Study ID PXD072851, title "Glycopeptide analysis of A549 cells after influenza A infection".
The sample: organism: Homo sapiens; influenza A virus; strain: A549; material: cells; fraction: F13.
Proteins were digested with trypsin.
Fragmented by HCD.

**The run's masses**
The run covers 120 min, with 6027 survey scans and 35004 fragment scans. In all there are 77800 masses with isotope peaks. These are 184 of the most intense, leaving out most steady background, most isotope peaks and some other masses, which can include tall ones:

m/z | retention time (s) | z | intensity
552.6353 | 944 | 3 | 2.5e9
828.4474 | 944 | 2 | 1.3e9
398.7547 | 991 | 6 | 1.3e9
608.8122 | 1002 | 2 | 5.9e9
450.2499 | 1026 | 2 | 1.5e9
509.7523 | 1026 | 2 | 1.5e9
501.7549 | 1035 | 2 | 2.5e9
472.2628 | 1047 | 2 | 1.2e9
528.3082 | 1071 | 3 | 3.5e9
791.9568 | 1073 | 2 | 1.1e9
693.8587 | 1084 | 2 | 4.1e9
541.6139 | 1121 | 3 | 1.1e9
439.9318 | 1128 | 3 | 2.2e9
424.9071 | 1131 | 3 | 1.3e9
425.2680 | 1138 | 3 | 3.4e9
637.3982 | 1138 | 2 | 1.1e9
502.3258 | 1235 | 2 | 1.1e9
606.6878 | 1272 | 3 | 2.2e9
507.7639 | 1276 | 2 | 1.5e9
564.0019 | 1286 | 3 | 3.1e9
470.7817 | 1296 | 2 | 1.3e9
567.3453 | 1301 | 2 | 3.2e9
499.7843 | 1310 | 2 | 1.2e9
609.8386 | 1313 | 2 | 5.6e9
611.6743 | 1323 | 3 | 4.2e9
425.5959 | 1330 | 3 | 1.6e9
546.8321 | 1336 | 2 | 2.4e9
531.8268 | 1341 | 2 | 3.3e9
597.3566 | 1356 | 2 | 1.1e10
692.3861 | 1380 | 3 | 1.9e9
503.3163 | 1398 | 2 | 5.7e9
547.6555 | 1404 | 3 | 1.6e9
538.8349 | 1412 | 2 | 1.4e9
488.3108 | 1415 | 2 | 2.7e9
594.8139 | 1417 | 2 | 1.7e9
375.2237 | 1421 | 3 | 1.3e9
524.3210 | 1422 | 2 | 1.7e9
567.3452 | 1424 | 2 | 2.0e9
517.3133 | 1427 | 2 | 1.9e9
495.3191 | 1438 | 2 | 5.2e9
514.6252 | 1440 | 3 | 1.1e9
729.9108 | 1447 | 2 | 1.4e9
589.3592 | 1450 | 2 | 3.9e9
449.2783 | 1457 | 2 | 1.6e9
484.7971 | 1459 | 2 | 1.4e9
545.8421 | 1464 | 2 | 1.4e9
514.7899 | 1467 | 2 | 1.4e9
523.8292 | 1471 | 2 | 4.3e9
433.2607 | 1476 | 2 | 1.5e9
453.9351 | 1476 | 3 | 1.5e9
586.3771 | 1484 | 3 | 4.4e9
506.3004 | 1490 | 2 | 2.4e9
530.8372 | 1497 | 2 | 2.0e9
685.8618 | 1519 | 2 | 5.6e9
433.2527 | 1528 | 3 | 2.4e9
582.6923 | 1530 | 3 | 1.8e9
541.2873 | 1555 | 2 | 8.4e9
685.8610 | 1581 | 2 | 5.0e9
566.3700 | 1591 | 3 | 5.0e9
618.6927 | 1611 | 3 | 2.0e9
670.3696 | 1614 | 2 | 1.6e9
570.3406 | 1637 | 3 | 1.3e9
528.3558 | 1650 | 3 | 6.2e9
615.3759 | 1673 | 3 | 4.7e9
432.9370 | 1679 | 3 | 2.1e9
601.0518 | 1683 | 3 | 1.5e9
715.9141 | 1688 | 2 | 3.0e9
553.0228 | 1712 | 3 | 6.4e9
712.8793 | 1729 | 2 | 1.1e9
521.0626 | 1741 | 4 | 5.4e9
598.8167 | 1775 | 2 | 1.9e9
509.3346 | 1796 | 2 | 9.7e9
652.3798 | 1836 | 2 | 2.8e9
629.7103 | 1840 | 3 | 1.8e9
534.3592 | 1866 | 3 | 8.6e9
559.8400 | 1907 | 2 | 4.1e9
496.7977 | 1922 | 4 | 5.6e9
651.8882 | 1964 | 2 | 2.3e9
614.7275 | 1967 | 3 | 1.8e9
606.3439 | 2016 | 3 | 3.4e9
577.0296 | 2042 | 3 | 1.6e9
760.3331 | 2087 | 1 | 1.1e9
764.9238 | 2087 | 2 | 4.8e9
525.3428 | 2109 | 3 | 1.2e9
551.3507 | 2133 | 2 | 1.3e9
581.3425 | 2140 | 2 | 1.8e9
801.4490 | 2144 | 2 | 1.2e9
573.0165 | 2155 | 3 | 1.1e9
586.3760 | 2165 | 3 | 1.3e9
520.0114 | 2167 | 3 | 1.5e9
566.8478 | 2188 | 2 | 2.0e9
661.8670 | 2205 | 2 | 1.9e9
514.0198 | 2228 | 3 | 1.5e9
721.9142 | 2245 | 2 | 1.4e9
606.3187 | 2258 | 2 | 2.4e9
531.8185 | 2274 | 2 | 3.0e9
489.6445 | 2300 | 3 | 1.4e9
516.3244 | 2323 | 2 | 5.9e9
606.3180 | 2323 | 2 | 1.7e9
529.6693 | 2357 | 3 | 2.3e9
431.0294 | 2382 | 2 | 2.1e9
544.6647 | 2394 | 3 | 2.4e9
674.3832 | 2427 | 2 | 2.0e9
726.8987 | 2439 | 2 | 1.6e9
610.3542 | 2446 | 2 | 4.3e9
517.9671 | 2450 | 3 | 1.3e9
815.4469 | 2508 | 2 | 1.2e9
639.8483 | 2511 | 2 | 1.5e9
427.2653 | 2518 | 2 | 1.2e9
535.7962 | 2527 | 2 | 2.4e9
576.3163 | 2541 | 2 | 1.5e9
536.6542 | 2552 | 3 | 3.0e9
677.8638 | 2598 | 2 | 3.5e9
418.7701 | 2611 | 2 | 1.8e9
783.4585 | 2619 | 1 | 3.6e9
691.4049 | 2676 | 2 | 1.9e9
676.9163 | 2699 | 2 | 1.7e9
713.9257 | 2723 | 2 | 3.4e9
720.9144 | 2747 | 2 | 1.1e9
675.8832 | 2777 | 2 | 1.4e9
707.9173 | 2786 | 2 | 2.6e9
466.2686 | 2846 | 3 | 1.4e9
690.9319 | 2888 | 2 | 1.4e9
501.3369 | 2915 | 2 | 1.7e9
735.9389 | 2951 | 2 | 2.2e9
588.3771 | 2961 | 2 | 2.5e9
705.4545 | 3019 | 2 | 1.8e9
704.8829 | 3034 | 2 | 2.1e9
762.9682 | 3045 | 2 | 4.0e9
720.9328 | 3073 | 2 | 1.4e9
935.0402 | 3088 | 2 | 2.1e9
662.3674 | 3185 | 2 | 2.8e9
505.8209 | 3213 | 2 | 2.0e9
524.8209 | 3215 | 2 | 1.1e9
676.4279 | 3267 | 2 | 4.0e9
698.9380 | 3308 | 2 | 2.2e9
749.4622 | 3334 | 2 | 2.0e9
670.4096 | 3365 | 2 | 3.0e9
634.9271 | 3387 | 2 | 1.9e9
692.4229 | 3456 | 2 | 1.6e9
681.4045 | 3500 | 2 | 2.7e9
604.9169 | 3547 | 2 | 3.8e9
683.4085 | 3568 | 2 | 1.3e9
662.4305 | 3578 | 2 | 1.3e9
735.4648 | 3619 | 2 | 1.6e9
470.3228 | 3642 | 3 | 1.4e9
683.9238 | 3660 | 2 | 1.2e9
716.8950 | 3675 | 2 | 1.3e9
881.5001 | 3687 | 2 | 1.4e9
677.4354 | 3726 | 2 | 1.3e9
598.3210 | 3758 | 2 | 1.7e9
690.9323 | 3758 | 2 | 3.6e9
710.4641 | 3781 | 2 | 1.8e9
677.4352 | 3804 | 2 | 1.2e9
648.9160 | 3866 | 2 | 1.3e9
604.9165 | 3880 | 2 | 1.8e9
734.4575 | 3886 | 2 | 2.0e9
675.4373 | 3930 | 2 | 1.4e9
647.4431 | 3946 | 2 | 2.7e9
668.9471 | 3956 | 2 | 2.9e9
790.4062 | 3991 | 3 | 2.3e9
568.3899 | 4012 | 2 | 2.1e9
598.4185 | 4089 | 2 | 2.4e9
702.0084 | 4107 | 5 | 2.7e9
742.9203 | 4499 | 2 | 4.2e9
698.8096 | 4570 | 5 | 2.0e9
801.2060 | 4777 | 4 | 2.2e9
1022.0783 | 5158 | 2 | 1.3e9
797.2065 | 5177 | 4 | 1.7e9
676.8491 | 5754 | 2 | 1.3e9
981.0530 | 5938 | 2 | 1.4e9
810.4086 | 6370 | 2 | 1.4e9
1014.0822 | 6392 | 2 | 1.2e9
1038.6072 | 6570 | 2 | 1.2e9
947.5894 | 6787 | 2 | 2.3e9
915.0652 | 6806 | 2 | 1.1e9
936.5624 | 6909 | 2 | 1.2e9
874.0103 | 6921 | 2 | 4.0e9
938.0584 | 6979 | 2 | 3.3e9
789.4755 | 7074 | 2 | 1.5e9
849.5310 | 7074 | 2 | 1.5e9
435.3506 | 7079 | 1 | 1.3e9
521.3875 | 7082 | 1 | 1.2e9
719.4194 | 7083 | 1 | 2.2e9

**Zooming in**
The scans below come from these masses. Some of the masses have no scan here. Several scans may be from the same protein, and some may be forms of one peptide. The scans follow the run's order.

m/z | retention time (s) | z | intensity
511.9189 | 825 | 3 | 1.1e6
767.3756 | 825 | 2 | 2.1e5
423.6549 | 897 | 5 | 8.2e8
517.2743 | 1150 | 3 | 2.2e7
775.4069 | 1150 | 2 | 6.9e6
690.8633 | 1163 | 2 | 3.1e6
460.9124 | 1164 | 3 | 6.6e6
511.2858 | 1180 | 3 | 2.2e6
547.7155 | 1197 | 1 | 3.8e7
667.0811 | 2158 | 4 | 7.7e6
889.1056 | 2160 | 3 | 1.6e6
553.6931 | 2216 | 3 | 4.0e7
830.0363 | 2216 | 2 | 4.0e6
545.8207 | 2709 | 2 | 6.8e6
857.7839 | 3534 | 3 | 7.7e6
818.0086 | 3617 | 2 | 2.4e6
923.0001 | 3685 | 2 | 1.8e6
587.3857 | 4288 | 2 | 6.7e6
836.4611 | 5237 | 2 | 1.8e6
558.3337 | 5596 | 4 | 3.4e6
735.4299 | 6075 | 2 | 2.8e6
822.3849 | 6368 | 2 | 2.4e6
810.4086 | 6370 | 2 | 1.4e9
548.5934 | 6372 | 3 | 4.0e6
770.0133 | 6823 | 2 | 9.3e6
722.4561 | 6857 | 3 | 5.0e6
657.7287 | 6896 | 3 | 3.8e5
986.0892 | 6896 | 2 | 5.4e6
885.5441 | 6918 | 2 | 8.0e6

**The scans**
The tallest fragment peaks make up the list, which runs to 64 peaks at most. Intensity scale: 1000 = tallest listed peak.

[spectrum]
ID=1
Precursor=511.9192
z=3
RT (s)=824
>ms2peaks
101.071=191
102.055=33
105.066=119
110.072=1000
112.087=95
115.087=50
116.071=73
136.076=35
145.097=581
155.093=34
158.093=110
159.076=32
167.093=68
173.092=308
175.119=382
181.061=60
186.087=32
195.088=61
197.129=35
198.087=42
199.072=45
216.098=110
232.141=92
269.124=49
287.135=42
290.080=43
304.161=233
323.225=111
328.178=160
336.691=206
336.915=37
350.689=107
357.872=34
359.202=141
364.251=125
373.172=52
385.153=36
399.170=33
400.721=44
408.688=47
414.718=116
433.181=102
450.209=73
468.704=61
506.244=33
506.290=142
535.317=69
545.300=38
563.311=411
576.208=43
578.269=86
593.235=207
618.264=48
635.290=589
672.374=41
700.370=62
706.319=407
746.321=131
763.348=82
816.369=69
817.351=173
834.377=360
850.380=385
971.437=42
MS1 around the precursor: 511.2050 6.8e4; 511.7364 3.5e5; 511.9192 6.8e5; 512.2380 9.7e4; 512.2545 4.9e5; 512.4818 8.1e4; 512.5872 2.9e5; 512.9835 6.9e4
Top candidate: [+304.2071]-SNGHQLC[+57.0215]EER (confident, 99%)
Fragment ions:
- 101.071: Imm-Q
- 102.055: Imm-E
- 110.072: Imm-H
- 112.087: Imm-R-17
- 158.093: y1-17
- 167.093: int(GH-28)
- 175.119: y1
- 195.088: int(GH)
- 287.135: y2-17
- 290.080: int(C[+57.0215]E)
- 304.161: y2
- 350.689: b4^2
- 364.251: a1
- 408.688: y6-18^2
- 414.718: b5^2
- 506.244: parent-17^3
- 506.290: b2
- 535.317: a3
- 545.300: b3-18
- 563.311: b3
- 576.208: y4-17
- 593.235: y4
- 672.374: a4
- 700.370: b4
- 706.319: y5
- 816.369: y6-18
- 817.351: y6-17
- 834.377: y6
- 971.437: y7

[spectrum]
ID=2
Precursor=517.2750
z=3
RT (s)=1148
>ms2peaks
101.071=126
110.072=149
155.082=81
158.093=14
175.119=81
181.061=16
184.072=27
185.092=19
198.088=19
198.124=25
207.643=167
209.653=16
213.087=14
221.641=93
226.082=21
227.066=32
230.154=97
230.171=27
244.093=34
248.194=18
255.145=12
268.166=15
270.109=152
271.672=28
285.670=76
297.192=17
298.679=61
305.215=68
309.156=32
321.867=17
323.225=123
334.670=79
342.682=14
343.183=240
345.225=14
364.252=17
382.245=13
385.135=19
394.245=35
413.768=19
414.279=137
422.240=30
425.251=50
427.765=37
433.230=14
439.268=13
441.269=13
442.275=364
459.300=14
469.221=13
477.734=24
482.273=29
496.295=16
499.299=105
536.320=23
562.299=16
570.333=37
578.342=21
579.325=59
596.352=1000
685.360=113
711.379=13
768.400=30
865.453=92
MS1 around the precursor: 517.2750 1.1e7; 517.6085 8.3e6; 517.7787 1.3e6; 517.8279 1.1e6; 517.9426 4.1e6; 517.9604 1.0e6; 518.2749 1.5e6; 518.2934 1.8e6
Top candidate: [+304.2071]-HQDPGDPGPGIR (confident, 99%)
Fragment ions:
- 101.071: Imm-Q
- 110.072: Imm-H
- 155.082: int(PG)
- 158.093: y1-17
- 175.119: y1
- 185.092: int(DP-28)
- 213.087: int(DP)
- 221.641: b1^2
- 244.093: int(QD)
- 268.166: int(PGI)
- 270.109: int(DPG)
- 285.670: b2^2
- 298.679: y6^2
- 305.215: whole tag
- 309.156: int(PGPG)
- 334.670: b3-17^2
- 343.183: b3^2
- 345.225: y3
- 385.135: int(DPGD)
- 414.279: a1
- 422.240: int(PGPGI)
- 425.251: y4-17
- 433.230: y9^2
- 442.275: b1
- 469.221: b6-17^2
- 477.734: b6^2
- 482.273: y5-17
- 499.299: y5
- 570.333: b2
- 579.325: y6-17
- 596.352: y6
- 685.360: b3
- 711.379: y7
- 768.400: y8
- 865.453: y9

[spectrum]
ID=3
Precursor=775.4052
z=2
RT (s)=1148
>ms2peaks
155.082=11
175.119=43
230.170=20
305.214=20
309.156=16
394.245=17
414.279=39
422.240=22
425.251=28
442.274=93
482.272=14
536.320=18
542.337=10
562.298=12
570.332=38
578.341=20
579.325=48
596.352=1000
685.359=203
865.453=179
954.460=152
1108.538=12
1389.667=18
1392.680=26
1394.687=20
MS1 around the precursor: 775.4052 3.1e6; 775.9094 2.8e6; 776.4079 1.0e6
Same neutral mass as scan 2, at another charge and at about the same time. The peaks in common include that scan's b1, b2, b3, y1, y6 and y9.
Top candidate: [+304.2071]-HQDPGDPGPGIR (confident, 99%)
Fragment ions:
- 155.082: int(PG)
- 175.119: y1
- 305.214: whole tag
- 309.156: int(PGPG)
- 414.279: a1
- 422.240: int(PGPGI)
- 425.251: y4-17
- 442.274: b1
- 482.272: y5-17
- 542.337: a2
- 570.332: b2
- 579.325: y6-17
- 596.352: y6
- 685.359: b3
- 865.453: y9
- 954.460: b6
- 1108.538: b8

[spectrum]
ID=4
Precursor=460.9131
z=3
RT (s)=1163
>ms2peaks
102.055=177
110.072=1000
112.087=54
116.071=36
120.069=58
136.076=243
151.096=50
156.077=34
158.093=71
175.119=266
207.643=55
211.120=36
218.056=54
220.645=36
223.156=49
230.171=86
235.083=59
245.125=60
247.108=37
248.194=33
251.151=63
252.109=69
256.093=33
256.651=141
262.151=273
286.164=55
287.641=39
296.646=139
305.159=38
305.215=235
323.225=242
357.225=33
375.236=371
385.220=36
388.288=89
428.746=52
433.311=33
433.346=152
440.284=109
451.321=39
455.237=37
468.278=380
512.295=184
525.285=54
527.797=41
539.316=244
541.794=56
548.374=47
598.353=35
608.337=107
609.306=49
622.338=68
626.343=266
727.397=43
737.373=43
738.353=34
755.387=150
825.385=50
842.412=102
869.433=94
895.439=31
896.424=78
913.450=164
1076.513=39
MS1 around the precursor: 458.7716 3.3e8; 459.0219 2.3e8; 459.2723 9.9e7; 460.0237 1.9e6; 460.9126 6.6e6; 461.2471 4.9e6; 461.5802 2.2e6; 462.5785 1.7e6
Top candidate: [+304.2071]-YASENHLSR (confident, 99%)
Fragment ions:
- 102.055: Imm-E
- 110.072: Imm-H
- 112.087: Imm-R-17
- 136.076: Imm-Y
- 158.093: y1-17
- 175.119: y1
- 223.156: int(HL-28)
- 245.125: y2-17
- 251.151: int(HL)
- 252.109: int(NH)
- 256.651: y4^2
- 262.151: y2
- 305.159: y5-17^2
- 305.215: whole tag
- 357.225: y3-18
- 375.236: y3
- 440.284: a1
- 455.237: parent-17^3
- 468.278: b1
- 512.295: y4
- 539.316: b2
- 598.353: a3
- 608.337: b3-18
- 609.306: y5-17
- 626.343: b3
- 727.397: a4
- 737.373: b4-18
- 738.353: y6-17
- 755.387: b4
- 825.385: y7-17
- 842.412: y7
- 869.433: b5
- 895.439: y8-18
- 896.424: y8-17
- 913.450: y8

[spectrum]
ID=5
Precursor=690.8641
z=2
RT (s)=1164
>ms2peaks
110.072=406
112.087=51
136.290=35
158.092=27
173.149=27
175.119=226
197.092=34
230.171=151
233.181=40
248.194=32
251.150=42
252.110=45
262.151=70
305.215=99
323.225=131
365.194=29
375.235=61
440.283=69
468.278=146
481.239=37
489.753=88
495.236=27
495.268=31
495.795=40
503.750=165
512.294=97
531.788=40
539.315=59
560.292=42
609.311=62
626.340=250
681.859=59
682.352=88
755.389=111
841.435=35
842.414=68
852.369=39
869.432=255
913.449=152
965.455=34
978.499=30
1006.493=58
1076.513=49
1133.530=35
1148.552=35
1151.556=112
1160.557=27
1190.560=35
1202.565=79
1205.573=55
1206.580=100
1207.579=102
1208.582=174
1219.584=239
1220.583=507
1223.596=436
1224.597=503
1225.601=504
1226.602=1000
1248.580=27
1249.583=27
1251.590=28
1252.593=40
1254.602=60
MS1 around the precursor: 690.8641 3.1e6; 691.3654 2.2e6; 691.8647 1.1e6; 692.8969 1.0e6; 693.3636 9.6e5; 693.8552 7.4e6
Same neutral mass as scan 4, in a different charge state and at about the same time. Recurring here: scan 4's b4, b5, y1, y2, y3, y4, y7 and y8.
Top candidate: [+304.2071]-YASENHLSR (confident, 99%)
Fragment ions:
- 110.072: Imm-H
- 112.087: Imm-R-17
- 158.092: y1-17
- 175.119: y1
- 262.151: y2
- 305.215: whole tag
- 365.194: int(NHL)
- 375.235: y3
- 440.283: a1
- 468.278: b1
- 495.236: b6-17^2
- 495.268: y4-17
- 503.750: b6^2
- 512.294: y4
- 539.315: b2
- 560.292: b7^2
- 609.311: y5-17
- 681.859: parent-18^2
- 682.352: parent-17^2
- 755.389: b4
- 841.435: a5
- 842.414: y7
- 869.432: b5
- 913.449: y8
- 978.499: a6
- 1006.493: b6

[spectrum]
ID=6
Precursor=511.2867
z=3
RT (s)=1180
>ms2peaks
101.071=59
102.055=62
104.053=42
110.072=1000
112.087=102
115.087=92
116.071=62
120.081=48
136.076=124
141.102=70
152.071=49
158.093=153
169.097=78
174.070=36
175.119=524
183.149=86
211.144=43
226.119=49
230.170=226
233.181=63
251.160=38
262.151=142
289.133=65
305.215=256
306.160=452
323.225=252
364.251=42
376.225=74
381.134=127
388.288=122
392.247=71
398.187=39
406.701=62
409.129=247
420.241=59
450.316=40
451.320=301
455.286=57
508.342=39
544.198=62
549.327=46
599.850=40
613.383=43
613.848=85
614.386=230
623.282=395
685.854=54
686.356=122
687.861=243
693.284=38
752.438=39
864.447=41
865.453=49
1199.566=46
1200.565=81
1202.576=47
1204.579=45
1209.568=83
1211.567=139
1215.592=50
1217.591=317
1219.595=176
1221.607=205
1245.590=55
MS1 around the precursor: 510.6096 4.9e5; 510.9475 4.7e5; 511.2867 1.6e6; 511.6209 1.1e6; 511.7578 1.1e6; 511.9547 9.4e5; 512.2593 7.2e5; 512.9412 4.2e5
Top candidate: [+304.2071]-GK[+304.2071]DSTEMR (fairly confident, 95%)
Fragment ions:
- 102.055: Imm-E
- 104.053: Imm-M
- 112.087: Imm-R-17
- 158.093: y1-17
- 175.119: y1
- 289.133: y2-17
- 305.215: whole tag
- 306.160: y2
- 455.286: b3^2
- 549.327: b5^2
- 613.848: b6^2
- 623.282: y5

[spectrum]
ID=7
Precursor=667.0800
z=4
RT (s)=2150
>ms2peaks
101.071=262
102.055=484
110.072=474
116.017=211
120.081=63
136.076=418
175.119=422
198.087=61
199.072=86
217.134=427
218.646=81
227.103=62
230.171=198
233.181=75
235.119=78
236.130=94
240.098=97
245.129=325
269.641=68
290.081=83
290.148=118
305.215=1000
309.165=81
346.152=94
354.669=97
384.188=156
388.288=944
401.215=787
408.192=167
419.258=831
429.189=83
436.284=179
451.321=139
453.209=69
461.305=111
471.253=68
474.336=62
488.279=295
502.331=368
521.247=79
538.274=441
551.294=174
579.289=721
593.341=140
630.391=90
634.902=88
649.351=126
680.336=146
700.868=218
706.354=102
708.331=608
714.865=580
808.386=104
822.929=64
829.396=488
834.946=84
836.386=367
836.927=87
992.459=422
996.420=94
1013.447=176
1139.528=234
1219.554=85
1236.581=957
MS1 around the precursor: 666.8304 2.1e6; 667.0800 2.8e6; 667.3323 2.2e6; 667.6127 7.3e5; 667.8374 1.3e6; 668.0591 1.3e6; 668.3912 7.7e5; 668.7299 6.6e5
Top candidate: [+304.2071]-NC[+57.0215]EQC[+57.0215]K[+304.2071]PFYYQHPER via the M+1 peak (confident, 99%)
Fragment ions:
- 101.071: Imm-Q
- 102.055: Imm-E
- 110.072: Imm-H
- 120.081: Imm-F
- 136.076: Imm-Y
- 175.119: y1
- 217.134: int(PF-28)
- 227.103: int(PE)
- 235.119: int(HP)
- 245.129: int(PF)
- 269.641: y4^2
- 290.081: int(C[+57.0215]E)
- 305.215: whole tag
- 384.188: y3-17
- 401.215: y3
- 408.192: int(PFY)
- 419.258: b1
- 429.189: int(YQH)
- 521.247: y4-17
- 538.274: y4
- 551.294: a2
- 579.289: b2
- 593.341: int(C[+57.0215]K[+304.2071])
- 680.336: a3
- 706.354: b6-17^2
- 708.331: b3
- 714.865: b6^2
- 829.396: y6
- 834.946: y10^2
- 836.386: b4
- 836.927: b8^2
- 992.459: y7
- 996.420: b5
- 1139.528: y8
- 1219.554: y9-17
- 1236.581: y9

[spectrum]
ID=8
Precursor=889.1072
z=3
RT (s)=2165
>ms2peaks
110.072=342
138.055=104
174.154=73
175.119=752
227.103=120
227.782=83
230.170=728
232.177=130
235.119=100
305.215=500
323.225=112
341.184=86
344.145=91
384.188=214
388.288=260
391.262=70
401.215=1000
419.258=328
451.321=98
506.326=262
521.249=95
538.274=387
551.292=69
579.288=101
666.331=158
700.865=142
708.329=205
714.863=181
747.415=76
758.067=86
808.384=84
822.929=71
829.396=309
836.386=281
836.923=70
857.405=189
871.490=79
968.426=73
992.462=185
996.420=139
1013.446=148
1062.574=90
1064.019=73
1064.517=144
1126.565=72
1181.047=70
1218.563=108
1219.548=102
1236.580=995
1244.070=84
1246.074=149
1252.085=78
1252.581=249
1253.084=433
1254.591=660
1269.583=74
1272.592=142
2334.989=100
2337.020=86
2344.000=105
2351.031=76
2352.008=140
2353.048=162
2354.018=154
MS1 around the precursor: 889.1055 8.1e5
Top candidate: [+304.2071]-NC[+57.0215]EQC[+57.0215]K[+304.2071]PFYYQHPER via the M+1 peak (confident, 99%)
Fragment ions:
- 110.072: Imm-H
- 175.119: y1
- 227.103: int(PE)
- 235.119: int(HP)
- 305.215: whole tag
- 384.188: y3-17
- 391.262: a1
- 401.215: y3
- 419.258: b1
- 521.249: y4-17
- 538.274: y4
- 551.292: a2
- 579.288: b2
- 666.331: y5
- 708.329: b3
- 714.863: b6^2
- 829.396: y6
- 836.386: b4
- 836.923: b8^2
- 968.426: a5
- 992.462: y7
- 996.420: b5
- 1064.019: b11^2
- 1064.517: b11^2+i
- 1218.563: y9-18
- 1219.548: y9-17
- 1236.580: y9

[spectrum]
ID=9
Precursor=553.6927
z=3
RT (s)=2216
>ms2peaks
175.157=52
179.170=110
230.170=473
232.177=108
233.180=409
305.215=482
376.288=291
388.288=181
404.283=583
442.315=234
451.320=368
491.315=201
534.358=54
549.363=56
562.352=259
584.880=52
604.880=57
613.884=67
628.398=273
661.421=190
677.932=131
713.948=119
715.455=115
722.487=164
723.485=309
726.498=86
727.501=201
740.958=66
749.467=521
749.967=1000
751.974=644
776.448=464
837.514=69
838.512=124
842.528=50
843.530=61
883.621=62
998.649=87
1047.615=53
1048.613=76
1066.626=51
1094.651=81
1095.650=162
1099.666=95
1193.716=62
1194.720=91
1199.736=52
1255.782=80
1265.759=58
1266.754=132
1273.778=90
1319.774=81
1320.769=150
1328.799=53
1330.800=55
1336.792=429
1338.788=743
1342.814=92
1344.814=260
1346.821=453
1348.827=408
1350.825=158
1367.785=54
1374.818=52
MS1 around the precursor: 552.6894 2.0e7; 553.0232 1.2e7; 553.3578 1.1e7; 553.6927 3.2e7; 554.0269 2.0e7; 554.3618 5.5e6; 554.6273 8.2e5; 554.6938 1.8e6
Top candidate: [+304.2071]-VSAVDK[+304.2071]K[+304.2071] (confident, 99%)
Fragment ions:
- 305.215: whole tag
- 376.288: a1
- 404.283: b1
- 442.315: y2^2
- 451.320: y1
- 491.315: b2
- 534.358: a3
- 549.363: y4^2
- 562.352: b3
- 584.880: y5^2
- 604.880: b6^2
- 628.398: y6^2
- 661.421: b4
- 776.448: b5
- 883.621: y2
- 998.649: y3
- 1255.782: y6

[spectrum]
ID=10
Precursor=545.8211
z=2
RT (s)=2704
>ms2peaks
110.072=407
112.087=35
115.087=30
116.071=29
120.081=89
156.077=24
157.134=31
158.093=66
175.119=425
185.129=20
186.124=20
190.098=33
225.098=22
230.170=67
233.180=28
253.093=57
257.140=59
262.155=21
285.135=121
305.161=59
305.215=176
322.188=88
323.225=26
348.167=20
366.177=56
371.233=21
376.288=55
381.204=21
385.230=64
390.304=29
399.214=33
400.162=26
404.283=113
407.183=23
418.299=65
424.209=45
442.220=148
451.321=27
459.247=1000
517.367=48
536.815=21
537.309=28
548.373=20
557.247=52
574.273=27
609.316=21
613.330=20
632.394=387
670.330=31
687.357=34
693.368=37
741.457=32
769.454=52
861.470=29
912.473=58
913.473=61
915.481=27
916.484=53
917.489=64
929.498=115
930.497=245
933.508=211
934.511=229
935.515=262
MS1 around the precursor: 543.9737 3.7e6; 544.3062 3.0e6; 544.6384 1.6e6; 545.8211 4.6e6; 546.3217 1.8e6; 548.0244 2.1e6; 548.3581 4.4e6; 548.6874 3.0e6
Top candidate: none found

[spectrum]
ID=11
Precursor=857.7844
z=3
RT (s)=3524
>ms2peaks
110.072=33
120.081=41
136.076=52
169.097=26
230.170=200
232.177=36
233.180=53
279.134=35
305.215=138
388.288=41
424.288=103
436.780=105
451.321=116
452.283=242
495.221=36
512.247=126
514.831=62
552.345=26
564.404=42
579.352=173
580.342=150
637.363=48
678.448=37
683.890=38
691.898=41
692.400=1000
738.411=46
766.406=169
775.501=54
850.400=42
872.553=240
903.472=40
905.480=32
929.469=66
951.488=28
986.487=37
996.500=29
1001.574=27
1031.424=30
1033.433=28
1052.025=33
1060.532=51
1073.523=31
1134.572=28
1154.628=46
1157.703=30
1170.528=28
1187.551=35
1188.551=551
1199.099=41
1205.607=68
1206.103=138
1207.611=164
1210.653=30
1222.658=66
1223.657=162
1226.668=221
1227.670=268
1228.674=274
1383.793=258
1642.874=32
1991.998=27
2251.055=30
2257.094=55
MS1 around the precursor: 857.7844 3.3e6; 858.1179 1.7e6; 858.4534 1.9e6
Top candidate: [+304.2071]-FQGEYGSDPEERPPNLK[+304.2071] (confident, 99%)
Fragment ions:
- 120.081: Imm-F
- 136.076: Imm-Y
- 305.215: whole tag
- 424.288: a1
- 436.780: y5^2
- 451.321: y1
- 452.283: b1
- 512.247: int(PEER)
- 514.831: y6^2
- 552.345: a2
- 564.404: y2
- 579.352: y7^2
- 580.342: b2
- 637.363: b3
- 678.448: y3
- 683.890: y9-17^2
- 692.400: y9^2
- 738.411: a4
- 766.406: b4
- 775.501: y4
- 850.400: b12^2
- 872.553: y5
- 903.472: y13^2
- 929.469: b5
- 986.487: b6
- 996.500: y15^2
- 1060.532: y16^2
- 1073.523: b7
- 1157.703: y7
- 1188.551: b8
- 1383.793: y9
- 1642.874: y12
- 1991.998: y15

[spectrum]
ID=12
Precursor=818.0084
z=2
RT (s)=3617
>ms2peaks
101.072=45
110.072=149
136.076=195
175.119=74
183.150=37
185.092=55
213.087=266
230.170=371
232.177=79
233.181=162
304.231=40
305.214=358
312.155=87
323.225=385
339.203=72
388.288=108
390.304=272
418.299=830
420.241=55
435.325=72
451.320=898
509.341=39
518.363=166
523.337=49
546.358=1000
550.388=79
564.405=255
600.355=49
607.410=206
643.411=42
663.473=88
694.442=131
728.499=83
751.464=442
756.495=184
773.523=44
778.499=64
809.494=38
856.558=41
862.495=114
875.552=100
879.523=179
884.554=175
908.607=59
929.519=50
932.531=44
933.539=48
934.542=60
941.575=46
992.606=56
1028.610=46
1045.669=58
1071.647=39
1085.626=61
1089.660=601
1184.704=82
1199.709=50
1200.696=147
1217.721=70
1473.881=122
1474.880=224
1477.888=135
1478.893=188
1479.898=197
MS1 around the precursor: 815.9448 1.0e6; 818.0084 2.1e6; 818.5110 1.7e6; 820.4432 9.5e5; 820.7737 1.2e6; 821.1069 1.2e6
Top candidate: [+304.2071]-LQPLQGSGVK[+304.2071] (confident, 99%)
Fragment ions:
- 101.072: Imm-Q
- 305.214: whole tag
- 339.203: int(QPL)
- 390.304: a1
- 418.299: b1
- 451.320: y1
- 518.363: a2
- 546.358: b2
- 550.388: y2
- 600.355: y9-18^2
- 607.410: y3
- 643.411: b3
- 694.442: y4
- 728.499: a4
- 751.464: y5
- 756.495: b4
- 809.494: parent-17^2
- 856.558: a5
- 862.495: y6-17
- 879.523: y6
- 884.554: b5
- 941.575: b6
- 992.606: y7
- 1028.610: b7
- 1071.647: y8-18
- 1085.626: b8
- 1089.660: y8
- 1184.704: b9
- 1199.709: y9-18
- 1200.696: y9-17
- 1217.721: y9

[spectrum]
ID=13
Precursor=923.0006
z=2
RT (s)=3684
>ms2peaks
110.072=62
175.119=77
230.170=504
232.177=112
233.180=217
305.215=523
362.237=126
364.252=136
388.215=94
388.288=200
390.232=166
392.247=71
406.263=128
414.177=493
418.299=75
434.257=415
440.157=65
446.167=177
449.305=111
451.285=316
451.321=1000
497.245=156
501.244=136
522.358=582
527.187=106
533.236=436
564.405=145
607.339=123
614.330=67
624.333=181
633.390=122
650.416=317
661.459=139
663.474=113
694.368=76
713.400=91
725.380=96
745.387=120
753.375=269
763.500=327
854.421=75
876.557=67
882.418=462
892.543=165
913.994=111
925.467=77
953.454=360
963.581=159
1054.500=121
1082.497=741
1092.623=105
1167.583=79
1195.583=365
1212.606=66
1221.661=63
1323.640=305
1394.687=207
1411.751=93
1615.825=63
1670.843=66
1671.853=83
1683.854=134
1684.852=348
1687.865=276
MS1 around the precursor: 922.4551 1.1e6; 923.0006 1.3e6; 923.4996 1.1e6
Top candidate: [+304.2071]-EW[+3.9949]EEAELQAK[+304.2071] (fairly confident, 90%)
Fragment ions:
- 305.215: whole tag
- 406.263: a1
- 434.257: b1
- 451.321: y1
- 522.358: y2
- 624.333: b2
- 633.390: y3-17
- 650.416: y3
- 725.380: a3
- 753.375: b3
- 763.500: y4
- 854.421: a4
- 882.418: b4
- 892.543: y5
- 913.994: parent-18^2
- 953.454: b5
- 963.581: y6
- 1054.500: a6
- 1082.497: b6
- 1092.623: y7
- 1167.583: a7
- 1195.583: b7
- 1221.661: y8
- 1323.640: b8
- 1394.687: b9
- 1411.751: y9

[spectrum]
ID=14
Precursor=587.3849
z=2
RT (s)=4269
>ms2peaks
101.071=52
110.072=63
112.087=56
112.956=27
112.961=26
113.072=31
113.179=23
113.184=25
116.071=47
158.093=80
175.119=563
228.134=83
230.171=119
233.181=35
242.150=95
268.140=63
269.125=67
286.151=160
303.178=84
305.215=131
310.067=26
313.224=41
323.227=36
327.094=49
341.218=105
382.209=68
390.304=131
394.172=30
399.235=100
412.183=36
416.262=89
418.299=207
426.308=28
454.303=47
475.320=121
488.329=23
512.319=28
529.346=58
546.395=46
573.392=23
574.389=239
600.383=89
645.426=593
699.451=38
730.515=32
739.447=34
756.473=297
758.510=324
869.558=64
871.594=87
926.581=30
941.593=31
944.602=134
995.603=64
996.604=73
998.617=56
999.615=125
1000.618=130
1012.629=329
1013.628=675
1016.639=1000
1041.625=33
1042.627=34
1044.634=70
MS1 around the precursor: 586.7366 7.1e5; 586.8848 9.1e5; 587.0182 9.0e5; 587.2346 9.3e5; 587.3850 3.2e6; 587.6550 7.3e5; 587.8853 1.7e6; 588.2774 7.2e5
Top candidate: [+304.2071]-IGVAILQR (confident, 99%)
Fragment ions:
- 101.071: Imm-Q
- 112.087: Imm-R-17
- 158.093: y1-17
- 175.119: y1
- 228.134: int(GVA)
- 242.150: int(LQ)
- 286.151: y2-17
- 303.178: y2
- 305.215: whole tag
- 341.218: int(GVAI)
- 390.304: a1
- 399.235: y3-17
- 416.262: y3
- 418.299: b1
- 475.320: b2
- 512.319: y4-17
- 529.346: y4
- 546.395: a3
- 574.389: b3
- 600.383: y5
- 645.426: b4
- 699.451: y6
- 730.515: a5
- 739.447: y7-17
- 756.473: y7
- 758.510: b5
- 871.594: b6

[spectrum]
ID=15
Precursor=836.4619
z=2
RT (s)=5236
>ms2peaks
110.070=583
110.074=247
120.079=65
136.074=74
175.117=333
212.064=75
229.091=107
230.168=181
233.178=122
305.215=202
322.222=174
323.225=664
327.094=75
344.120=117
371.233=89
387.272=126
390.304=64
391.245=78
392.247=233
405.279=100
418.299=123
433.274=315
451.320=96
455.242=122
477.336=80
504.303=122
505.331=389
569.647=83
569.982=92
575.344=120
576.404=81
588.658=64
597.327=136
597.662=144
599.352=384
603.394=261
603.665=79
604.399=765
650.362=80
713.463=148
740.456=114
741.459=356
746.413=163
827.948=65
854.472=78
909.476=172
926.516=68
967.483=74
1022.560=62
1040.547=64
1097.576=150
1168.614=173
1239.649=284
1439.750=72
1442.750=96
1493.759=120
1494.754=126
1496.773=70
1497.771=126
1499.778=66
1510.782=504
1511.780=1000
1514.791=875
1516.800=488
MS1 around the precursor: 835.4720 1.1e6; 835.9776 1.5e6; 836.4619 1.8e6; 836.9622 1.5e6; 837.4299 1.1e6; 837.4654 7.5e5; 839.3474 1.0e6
Top candidate: [+304.2071]-QAAGNYIGSFLAR (confident, 99%)
Fragment ions:
- 120.079: Imm-F
- 136.074: Imm-Y
- 175.117: y1
- 305.215: whole tag
- 405.279: a1
- 433.274: b1
- 455.242: y8-17^2
- 575.344: b3
- 650.362: y6
- 746.413: b5
- 827.948: parent-17^2
- 909.476: b6
- 926.516: y8
- 1022.560: b7
- 1040.547: y9
- 1097.576: y10
- 1168.614: y11
- 1239.649: y12

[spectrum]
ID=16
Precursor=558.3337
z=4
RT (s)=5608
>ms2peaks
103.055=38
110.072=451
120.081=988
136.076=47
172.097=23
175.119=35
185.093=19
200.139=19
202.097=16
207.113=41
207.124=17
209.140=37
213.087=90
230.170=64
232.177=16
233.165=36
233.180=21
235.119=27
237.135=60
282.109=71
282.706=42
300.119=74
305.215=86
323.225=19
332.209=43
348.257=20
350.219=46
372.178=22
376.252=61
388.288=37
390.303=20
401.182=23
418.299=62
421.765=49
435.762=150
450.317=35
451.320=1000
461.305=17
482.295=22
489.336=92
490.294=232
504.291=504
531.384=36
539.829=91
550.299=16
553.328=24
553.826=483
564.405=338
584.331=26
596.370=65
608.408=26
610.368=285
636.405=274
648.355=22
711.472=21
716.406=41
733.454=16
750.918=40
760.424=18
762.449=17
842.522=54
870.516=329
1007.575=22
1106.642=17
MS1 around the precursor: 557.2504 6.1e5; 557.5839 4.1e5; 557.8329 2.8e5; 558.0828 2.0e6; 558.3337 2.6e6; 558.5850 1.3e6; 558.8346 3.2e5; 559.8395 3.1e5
Top candidate: [+304.2071]-ALFPHHVIPDSFLK[+304.2071] via the M+1 peak (confident, 99%)
Fragment ions:
- 110.072: Imm-H
- 120.081: Imm-F
- 185.093: int(PD-28)
- 207.124: int(PH-28)
- 209.140: int(HV-28)
- 213.087: int(PD)
- 235.119: int(PH)
- 237.135: int(HV)
- 282.109: int(PDS-18)
- 282.706: y2^2
- 300.119: int(PDS)
- 305.215: whole tag
- 348.257: a1
- 350.219: int(HVI)
- 372.178: int(PHH)
- 376.252: b1
- 435.762: b5^2
- 451.320: y1
- 489.336: b2
- 504.291: b6^2
- 553.328: y7-18^2
- 553.826: b7^2
- 564.405: y2
- 584.331: int(PHHVI)
- 608.408: a3
- 610.368: b8^2
- 636.405: b3
- 711.472: y3
- 716.406: b10^2
- 733.454: b4
- 750.918: b11-18^2
- 842.522: a5
- 870.516: b5
- 1007.575: b6
- 1106.642: b7

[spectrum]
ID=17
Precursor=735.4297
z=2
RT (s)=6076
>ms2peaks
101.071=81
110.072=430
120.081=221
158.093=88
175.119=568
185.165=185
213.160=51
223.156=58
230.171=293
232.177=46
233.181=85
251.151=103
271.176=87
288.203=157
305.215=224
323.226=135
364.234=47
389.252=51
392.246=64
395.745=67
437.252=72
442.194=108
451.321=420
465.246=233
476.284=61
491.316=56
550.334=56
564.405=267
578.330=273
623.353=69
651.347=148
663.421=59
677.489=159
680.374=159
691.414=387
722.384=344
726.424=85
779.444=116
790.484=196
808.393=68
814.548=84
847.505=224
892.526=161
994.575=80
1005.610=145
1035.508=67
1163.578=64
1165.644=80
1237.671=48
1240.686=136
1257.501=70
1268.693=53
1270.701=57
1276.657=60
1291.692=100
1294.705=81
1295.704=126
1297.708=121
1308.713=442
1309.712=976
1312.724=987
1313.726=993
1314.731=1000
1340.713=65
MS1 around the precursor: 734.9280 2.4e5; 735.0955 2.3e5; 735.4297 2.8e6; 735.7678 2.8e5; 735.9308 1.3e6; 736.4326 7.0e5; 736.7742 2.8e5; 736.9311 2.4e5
Top candidate: [+304.2071]-C[+57.0215]LLVGFSTLR (confident, 99%)
Fragment ions:
- 120.081: Imm-F
- 158.093: y1-17
- 175.119: y1
- 271.176: y2-17
- 288.203: y2
- 305.215: whole tag
- 389.252: y3
- 437.252: a1
- 465.246: b1
- 476.284: y4
- 550.334: a2
- 578.330: b2
- 623.353: y5
- 663.421: a3
- 680.374: y6
- 691.414: b3
- 726.424: parent-18^2
- 779.444: y7
- 790.484: b4
- 847.505: b5
- 892.526: y8
- 994.575: b6
- 1005.610: y9

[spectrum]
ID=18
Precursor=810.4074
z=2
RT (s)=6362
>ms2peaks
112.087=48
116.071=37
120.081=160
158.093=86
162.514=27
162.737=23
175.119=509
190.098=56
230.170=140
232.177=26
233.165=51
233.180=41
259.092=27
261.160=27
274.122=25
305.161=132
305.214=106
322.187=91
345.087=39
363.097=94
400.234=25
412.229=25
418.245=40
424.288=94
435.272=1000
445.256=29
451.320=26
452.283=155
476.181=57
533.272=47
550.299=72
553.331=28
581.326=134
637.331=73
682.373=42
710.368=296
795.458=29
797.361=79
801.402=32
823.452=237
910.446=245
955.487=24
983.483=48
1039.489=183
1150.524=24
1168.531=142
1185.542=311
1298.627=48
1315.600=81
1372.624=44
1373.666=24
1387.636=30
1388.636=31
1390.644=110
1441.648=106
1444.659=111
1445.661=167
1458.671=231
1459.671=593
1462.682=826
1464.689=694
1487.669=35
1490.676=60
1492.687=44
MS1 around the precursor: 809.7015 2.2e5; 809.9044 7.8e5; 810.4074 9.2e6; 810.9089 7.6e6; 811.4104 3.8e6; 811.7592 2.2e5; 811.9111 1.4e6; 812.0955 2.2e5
Top candidate: [+304.2071]-FEELC[+57.0215]SDLFR (confident, 99%)
Fragment ions:
- 112.087: Imm-R-17
- 120.081: Imm-F
- 158.093: y1-17
- 175.119: y1
- 233.165: int(LF-28)
- 259.092: int(EE)
- 261.160: int(LF)
- 274.122: int(LC[+57.0215])
- 305.161: y2-17
- 305.214: whole tag
- 322.187: y2
- 345.087: int(C[+57.0215]SD-18)
- 363.097: int(C[+57.0215]SD)
- 418.245: y3-17
- 424.288: a1
- 435.272: y3
- 452.283: b1
- 476.181: int(LC[+57.0215]SD)
- 533.272: y4-17
- 550.299: y4
- 553.331: a2
- 581.326: b2
- 637.331: y5
- 682.373: a3
- 710.368: b3
- 795.458: a4
- 797.361: y6
- 801.402: parent-18^2
- 823.452: b4
- 910.446: y7
- 955.487: a5
- 983.483: b5
- 1039.489: y8
- 1150.524: y9-18
- 1168.531: y9
- 1185.542: b7
- 1298.627: b8

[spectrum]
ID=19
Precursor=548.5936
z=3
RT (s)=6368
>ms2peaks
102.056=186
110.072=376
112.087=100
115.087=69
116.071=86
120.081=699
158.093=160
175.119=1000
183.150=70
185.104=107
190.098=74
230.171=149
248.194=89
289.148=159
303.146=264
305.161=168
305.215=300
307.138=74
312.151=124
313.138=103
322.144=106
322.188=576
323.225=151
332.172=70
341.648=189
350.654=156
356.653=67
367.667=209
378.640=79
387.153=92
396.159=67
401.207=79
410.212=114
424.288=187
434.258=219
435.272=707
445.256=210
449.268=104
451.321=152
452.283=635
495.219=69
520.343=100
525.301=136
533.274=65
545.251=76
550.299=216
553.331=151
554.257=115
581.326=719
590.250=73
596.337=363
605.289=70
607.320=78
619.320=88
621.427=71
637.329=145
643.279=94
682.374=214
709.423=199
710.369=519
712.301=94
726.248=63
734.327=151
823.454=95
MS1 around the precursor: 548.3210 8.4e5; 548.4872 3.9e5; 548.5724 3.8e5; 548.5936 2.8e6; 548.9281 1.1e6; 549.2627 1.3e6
Against scan 18, the neutral mass is about 23.96 Da heavier. Recurring here: that scan's b1, y1, y2, y3, y4 and y5. Moved by the same mass: scan 18's b2 to 605.289, b3 to 734.327.
Top candidate: [+304.2071]-FEELC[+57.0215]SDLFR plus an aluminium ion in place of three protons (+23.958 Da), site not determined (fairly confident, 90%)
Fragment ions:
- 102.056: Imm-E
- 112.087: Imm-R-17
- 120.081: Imm-F
- 158.093: y1-17
- 175.119: y1
- 305.161: y2-17
- 305.215: whole tag
- 322.188: y2
- 424.288: a1
- 435.272: y3
- 452.283: b1
- 533.274: y4-17
- 550.299: y4
- 605.289: b2
- 619.320: y5-18
- 637.329: y5
- 734.327: b3

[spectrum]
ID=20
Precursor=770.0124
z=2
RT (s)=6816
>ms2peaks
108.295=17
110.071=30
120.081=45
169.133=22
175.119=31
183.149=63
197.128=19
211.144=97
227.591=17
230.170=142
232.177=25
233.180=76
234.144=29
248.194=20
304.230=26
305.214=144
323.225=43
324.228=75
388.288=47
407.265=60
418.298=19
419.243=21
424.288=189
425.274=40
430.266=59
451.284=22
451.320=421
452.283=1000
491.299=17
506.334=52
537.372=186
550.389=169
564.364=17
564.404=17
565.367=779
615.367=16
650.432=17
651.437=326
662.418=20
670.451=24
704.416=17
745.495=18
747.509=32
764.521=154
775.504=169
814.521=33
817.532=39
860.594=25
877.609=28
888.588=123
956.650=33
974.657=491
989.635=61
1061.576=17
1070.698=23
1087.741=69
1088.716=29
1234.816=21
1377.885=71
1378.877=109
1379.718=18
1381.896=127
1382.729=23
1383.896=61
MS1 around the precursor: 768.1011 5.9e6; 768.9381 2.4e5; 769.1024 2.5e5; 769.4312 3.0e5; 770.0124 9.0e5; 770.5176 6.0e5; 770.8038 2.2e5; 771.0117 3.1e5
Top candidate: [+304.2071]-FIPLITVK[+304.2071] (confident, 99%)
Fragment ions:
- 120.081: Imm-F
- 183.149: int(IP-28)
- 211.144: int(IP)
- 305.214: whole tag
- 324.228: int(IPL)
- 424.288: a1
- 425.274: int(PLIT)
- 451.320: y1
- 452.283: b1
- 537.372: a2
- 550.389: y2
- 565.367: b2
- 651.437: y3
- 662.418: b3
- 747.509: a4
- 764.521: y4
- 775.504: b4
- 860.594: a5
- 877.609: y5
- 888.588: b5
- 956.650: y6-18
- 974.657: y6
- 989.635: b6
- 1070.698: b7-18
- 1087.741: y7

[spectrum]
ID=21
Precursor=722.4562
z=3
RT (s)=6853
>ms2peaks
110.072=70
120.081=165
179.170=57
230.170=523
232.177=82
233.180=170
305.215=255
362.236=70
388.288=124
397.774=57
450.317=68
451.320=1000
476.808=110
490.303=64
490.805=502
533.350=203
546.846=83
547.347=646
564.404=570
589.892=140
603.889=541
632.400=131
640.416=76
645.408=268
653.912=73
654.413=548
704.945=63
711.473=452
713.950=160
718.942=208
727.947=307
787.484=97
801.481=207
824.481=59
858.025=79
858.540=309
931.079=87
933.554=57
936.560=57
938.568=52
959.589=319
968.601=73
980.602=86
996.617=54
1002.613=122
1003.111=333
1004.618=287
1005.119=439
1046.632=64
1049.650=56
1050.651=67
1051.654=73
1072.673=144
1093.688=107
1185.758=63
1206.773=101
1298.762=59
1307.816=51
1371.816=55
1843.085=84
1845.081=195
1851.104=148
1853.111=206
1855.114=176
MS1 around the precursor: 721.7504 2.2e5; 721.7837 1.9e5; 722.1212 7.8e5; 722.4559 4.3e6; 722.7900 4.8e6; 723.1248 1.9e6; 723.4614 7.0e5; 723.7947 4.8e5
Top candidate: [+304.2071]-GK[+304.2071]GELLTFFLK[+304.2071] (confident, 99%)
Fragment ions:
- 120.081: Imm-F
- 305.215: whole tag
- 362.236: b1
- 397.774: b2^2
- 451.320: y1
- 490.805: b4^2
- 547.347: b5^2
- 564.404: y2
- 603.889: b6^2
- 645.408: b7-18^2
- 654.413: b7^2
- 711.473: y3
- 718.942: b8-18^2
- 727.947: b8^2
- 801.481: b9^2
- 858.025: b10^2
- 858.540: y4
- 959.589: y5
- 980.602: b4
- 1072.673: y6
- 1093.688: b5
- 1185.758: y7
- 1206.773: b6
- 1307.816: b7
- 1371.816: y9

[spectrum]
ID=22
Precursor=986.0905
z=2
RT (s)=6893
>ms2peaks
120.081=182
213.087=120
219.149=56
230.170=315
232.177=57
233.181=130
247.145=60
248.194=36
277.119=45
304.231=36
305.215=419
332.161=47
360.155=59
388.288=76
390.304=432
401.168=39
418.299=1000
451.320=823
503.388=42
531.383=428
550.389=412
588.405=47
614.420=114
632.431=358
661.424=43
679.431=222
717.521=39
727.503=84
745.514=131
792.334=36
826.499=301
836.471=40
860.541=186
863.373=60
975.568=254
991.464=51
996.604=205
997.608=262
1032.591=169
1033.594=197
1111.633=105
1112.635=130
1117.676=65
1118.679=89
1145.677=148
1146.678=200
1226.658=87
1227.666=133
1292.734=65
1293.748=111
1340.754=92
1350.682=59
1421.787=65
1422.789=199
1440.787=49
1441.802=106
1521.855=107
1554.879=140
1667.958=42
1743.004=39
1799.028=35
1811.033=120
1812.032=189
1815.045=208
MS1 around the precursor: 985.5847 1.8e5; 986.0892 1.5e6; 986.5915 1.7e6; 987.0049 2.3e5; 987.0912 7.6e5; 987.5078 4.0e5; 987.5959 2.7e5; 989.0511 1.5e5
Top candidate: [+304.2071]-ILTIDDGIFEVK[+304.2071] (confident, 99%)
Fragment ions:
- 120.081: Imm-F
- 277.119: int(FE)
- 305.215: whole tag
- 390.304: a1
- 401.168: int(IDDG)
- 418.299: b1
- 451.320: y1
- 503.388: a2
- 531.383: b2
- 550.389: y2
- 614.420: b3-18
- 632.431: b3
- 661.424: y3-18
- 679.431: y3
- 717.521: a4
- 727.503: b4-18
- 745.514: b4
- 826.499: y4
- 860.541: b5
- 975.568: b6
- 996.604: y6
- 1032.591: b7
- 1033.594: b7+i
- 1111.633: y7
- 1112.635: y7+i
- 1117.676: a8
- 1118.679: a8+i
- 1145.677: b8
- 1146.678: b8+i
- 1226.658: y8
- 1292.734: b9
- 1421.787: b10
- 1422.789: y10-18
- 1440.787: y10

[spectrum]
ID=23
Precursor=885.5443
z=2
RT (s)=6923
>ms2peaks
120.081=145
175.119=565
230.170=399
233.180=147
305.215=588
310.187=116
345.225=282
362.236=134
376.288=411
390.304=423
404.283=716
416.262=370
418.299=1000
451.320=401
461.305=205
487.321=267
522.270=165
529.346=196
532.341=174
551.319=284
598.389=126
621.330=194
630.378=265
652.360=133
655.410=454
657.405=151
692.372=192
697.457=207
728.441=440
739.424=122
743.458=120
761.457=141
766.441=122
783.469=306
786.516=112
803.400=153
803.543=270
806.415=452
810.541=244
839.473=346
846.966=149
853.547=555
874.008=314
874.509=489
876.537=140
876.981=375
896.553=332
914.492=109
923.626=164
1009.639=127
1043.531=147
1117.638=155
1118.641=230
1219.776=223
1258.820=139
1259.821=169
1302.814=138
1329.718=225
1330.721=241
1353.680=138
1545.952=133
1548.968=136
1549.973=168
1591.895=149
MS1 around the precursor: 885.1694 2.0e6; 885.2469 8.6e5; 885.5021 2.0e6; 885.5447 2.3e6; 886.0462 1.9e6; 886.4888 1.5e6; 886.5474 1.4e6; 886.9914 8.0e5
Top candidate: [+304.2071]-VM[+15.9949]PLIIQGFK[+304.2071] (confident, 99%)
Fragment ions:
- 120.081: Imm-F
- 305.215: whole tag
- 376.288: a1
- 404.283: b1
- 451.320: y1
- 487.321: b2-64
- 551.319: b2
- 598.389: y2
- 655.410: y3
- 697.457: b4-64
- 761.457: b4
- 766.441: y4-17
- 783.469: y4
- 810.541: b5-64
- 853.547: parent-64^2
- 876.537: parent-18^2
- 896.553: y5
- 923.626: b6-64
- 1009.639: y6
- 1219.776: y8
- 1302.814: y9-64

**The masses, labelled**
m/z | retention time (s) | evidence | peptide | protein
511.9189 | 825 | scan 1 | [+304.2071]-SNGHQLC[+57.0215]EER | SMG8
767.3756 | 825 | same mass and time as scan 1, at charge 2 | [+304.2071]-SNGHQLC[+57.0215]EER | SMG8
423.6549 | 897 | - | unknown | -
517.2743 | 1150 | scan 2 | [+304.2071]-HQDPGDPGPGIR | SMG8
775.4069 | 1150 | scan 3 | [+304.2071]-HQDPGDPGPGIR | SMG8
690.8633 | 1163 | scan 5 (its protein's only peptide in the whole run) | [+304.2071]-YASENHLSR | TM4SF1 (rests on one peptide)
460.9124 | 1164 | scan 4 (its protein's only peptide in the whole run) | [+304.2071]-YASENHLSR | TM4SF1 (rests on one peptide)
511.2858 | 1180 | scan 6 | [+304.2071]-GK[+304.2071]DSTEMR | KPNA2
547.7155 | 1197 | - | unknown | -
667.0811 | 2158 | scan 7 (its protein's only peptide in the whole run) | [+304.2071]-NC[+57.0215]EQC[+57.0215]K[+304.2071]PFYYQHPER via the M+1 peak | LAMB1 (rests on one peptide)
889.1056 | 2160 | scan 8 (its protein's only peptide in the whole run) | [+304.2071]-NC[+57.0215]EQC[+57.0215]K[+304.2071]PFYYQHPER via the M+1 peak | LAMB1 (rests on one peptide)
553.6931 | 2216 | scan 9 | [+304.2071]-VSAVDK[+304.2071]K[+304.2071] | KIDINS220
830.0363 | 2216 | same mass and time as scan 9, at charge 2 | [+304.2071]-VSAVDK[+304.2071]K[+304.2071] | KIDINS220
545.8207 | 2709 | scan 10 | unknown | -
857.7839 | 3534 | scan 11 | [+304.2071]-FQGEYGSDPEERPPNLK[+304.2071] | UTP25
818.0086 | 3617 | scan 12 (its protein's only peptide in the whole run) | [+304.2071]-LQPLQGSGVK[+304.2071] | SETD5 (rests on one peptide)
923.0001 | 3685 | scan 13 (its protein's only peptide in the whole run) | [+304.2071]-EW[+3.9949]EEAELQAK[+304.2071] | APLP2 (rests on one peptide)
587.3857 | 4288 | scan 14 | [+304.2071]-IGVAILQR | UTP25
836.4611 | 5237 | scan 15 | [+304.2071]-QAAGNYIGSFLAR | RRN3 (or a close relative)
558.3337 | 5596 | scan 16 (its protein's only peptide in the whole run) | [+304.2071]-ALFPHHVIPDSFLK[+304.2071] via the M+1 peak | CMTR2 (rests on one peptide)
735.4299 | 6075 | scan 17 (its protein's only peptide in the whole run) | [+304.2071]-C[+57.0215]LLVGFSTLR | CMTR2 (rests on one peptide)
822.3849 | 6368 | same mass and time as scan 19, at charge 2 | [+304.2071]-FEELC[+57.0215]SDLFR, carrying an aluminium ion in place of three protons (+23.958 Da) at an undetermined site | HSPA1A (or a close relative)
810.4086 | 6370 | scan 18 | [+304.2071]-FEELC[+57.0215]SDLFR | HSPA1A (or a close relative)
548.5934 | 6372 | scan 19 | [+304.2071]-FEELC[+57.0215]SDLFR and an aluminium ion in place of three protons (+23.958 Da), position not fixed by the fragments | HSPA1A (or a close relative)
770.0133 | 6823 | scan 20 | [+304.2071]-FIPLITVK[+304.2071] | RRN3
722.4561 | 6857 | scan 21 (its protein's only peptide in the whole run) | [+304.2071]-GK[+304.2071]GELLTFFLK[+304.2071] | ADCY3 (rests on one peptide)
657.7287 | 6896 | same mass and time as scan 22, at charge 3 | [+304.2071]-ILTIDDGIFEVK[+304.2071] | HSPA1A (or a close relative)
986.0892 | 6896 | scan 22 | [+304.2071]-ILTIDDGIFEVK[+304.2071] | HSPA1A (or a close relative)
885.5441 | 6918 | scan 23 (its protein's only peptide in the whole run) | [+304.2071]-VM[+15.9949]PLIIQGFK[+304.2071] | SEPHS1 (rests on one peptide)

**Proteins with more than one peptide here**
- Scans 1, 2 and 3: 2 peptides of Nonsense-mediated mRNA decay factor SMG8 (SMG8, Q8ND04). These scans cover residues 82-93 and 560-569 of its 991 residues.
- Scans 11 and 14: 2 peptides of U3 small nucleolar RNA-associated protein 25 homolog (UTP25, Q68CQ4). These scans cover residues 392-408 and 427-434 of its 756 residues.
- Scans 15 and 20: 2 peptides of RNA polymerase I-specific transcription initiation factor RRN3 (RRN3, Q9NYV6). These scans cover residues 401-413 and 416-423 of its 651 residues. 1 of the peptides could also come from a close relative.
- Scans 16 and 17: 2 peptides of Cap-specific mRNA (nucleoside-2'-O-)-methyltransferase 2 (CMTR2, Q8IYT2). These scans cover residues 345-358 and 580-589 of its 770 residues.
- Scans 18, 19 and 22: 2 peptides of Heat shock 70 kDa protein 1A (HSPA1A, P0DMV8). These scans cover residues 209-220 and 302-311 of its 641 residues. Each could also come from a close relative.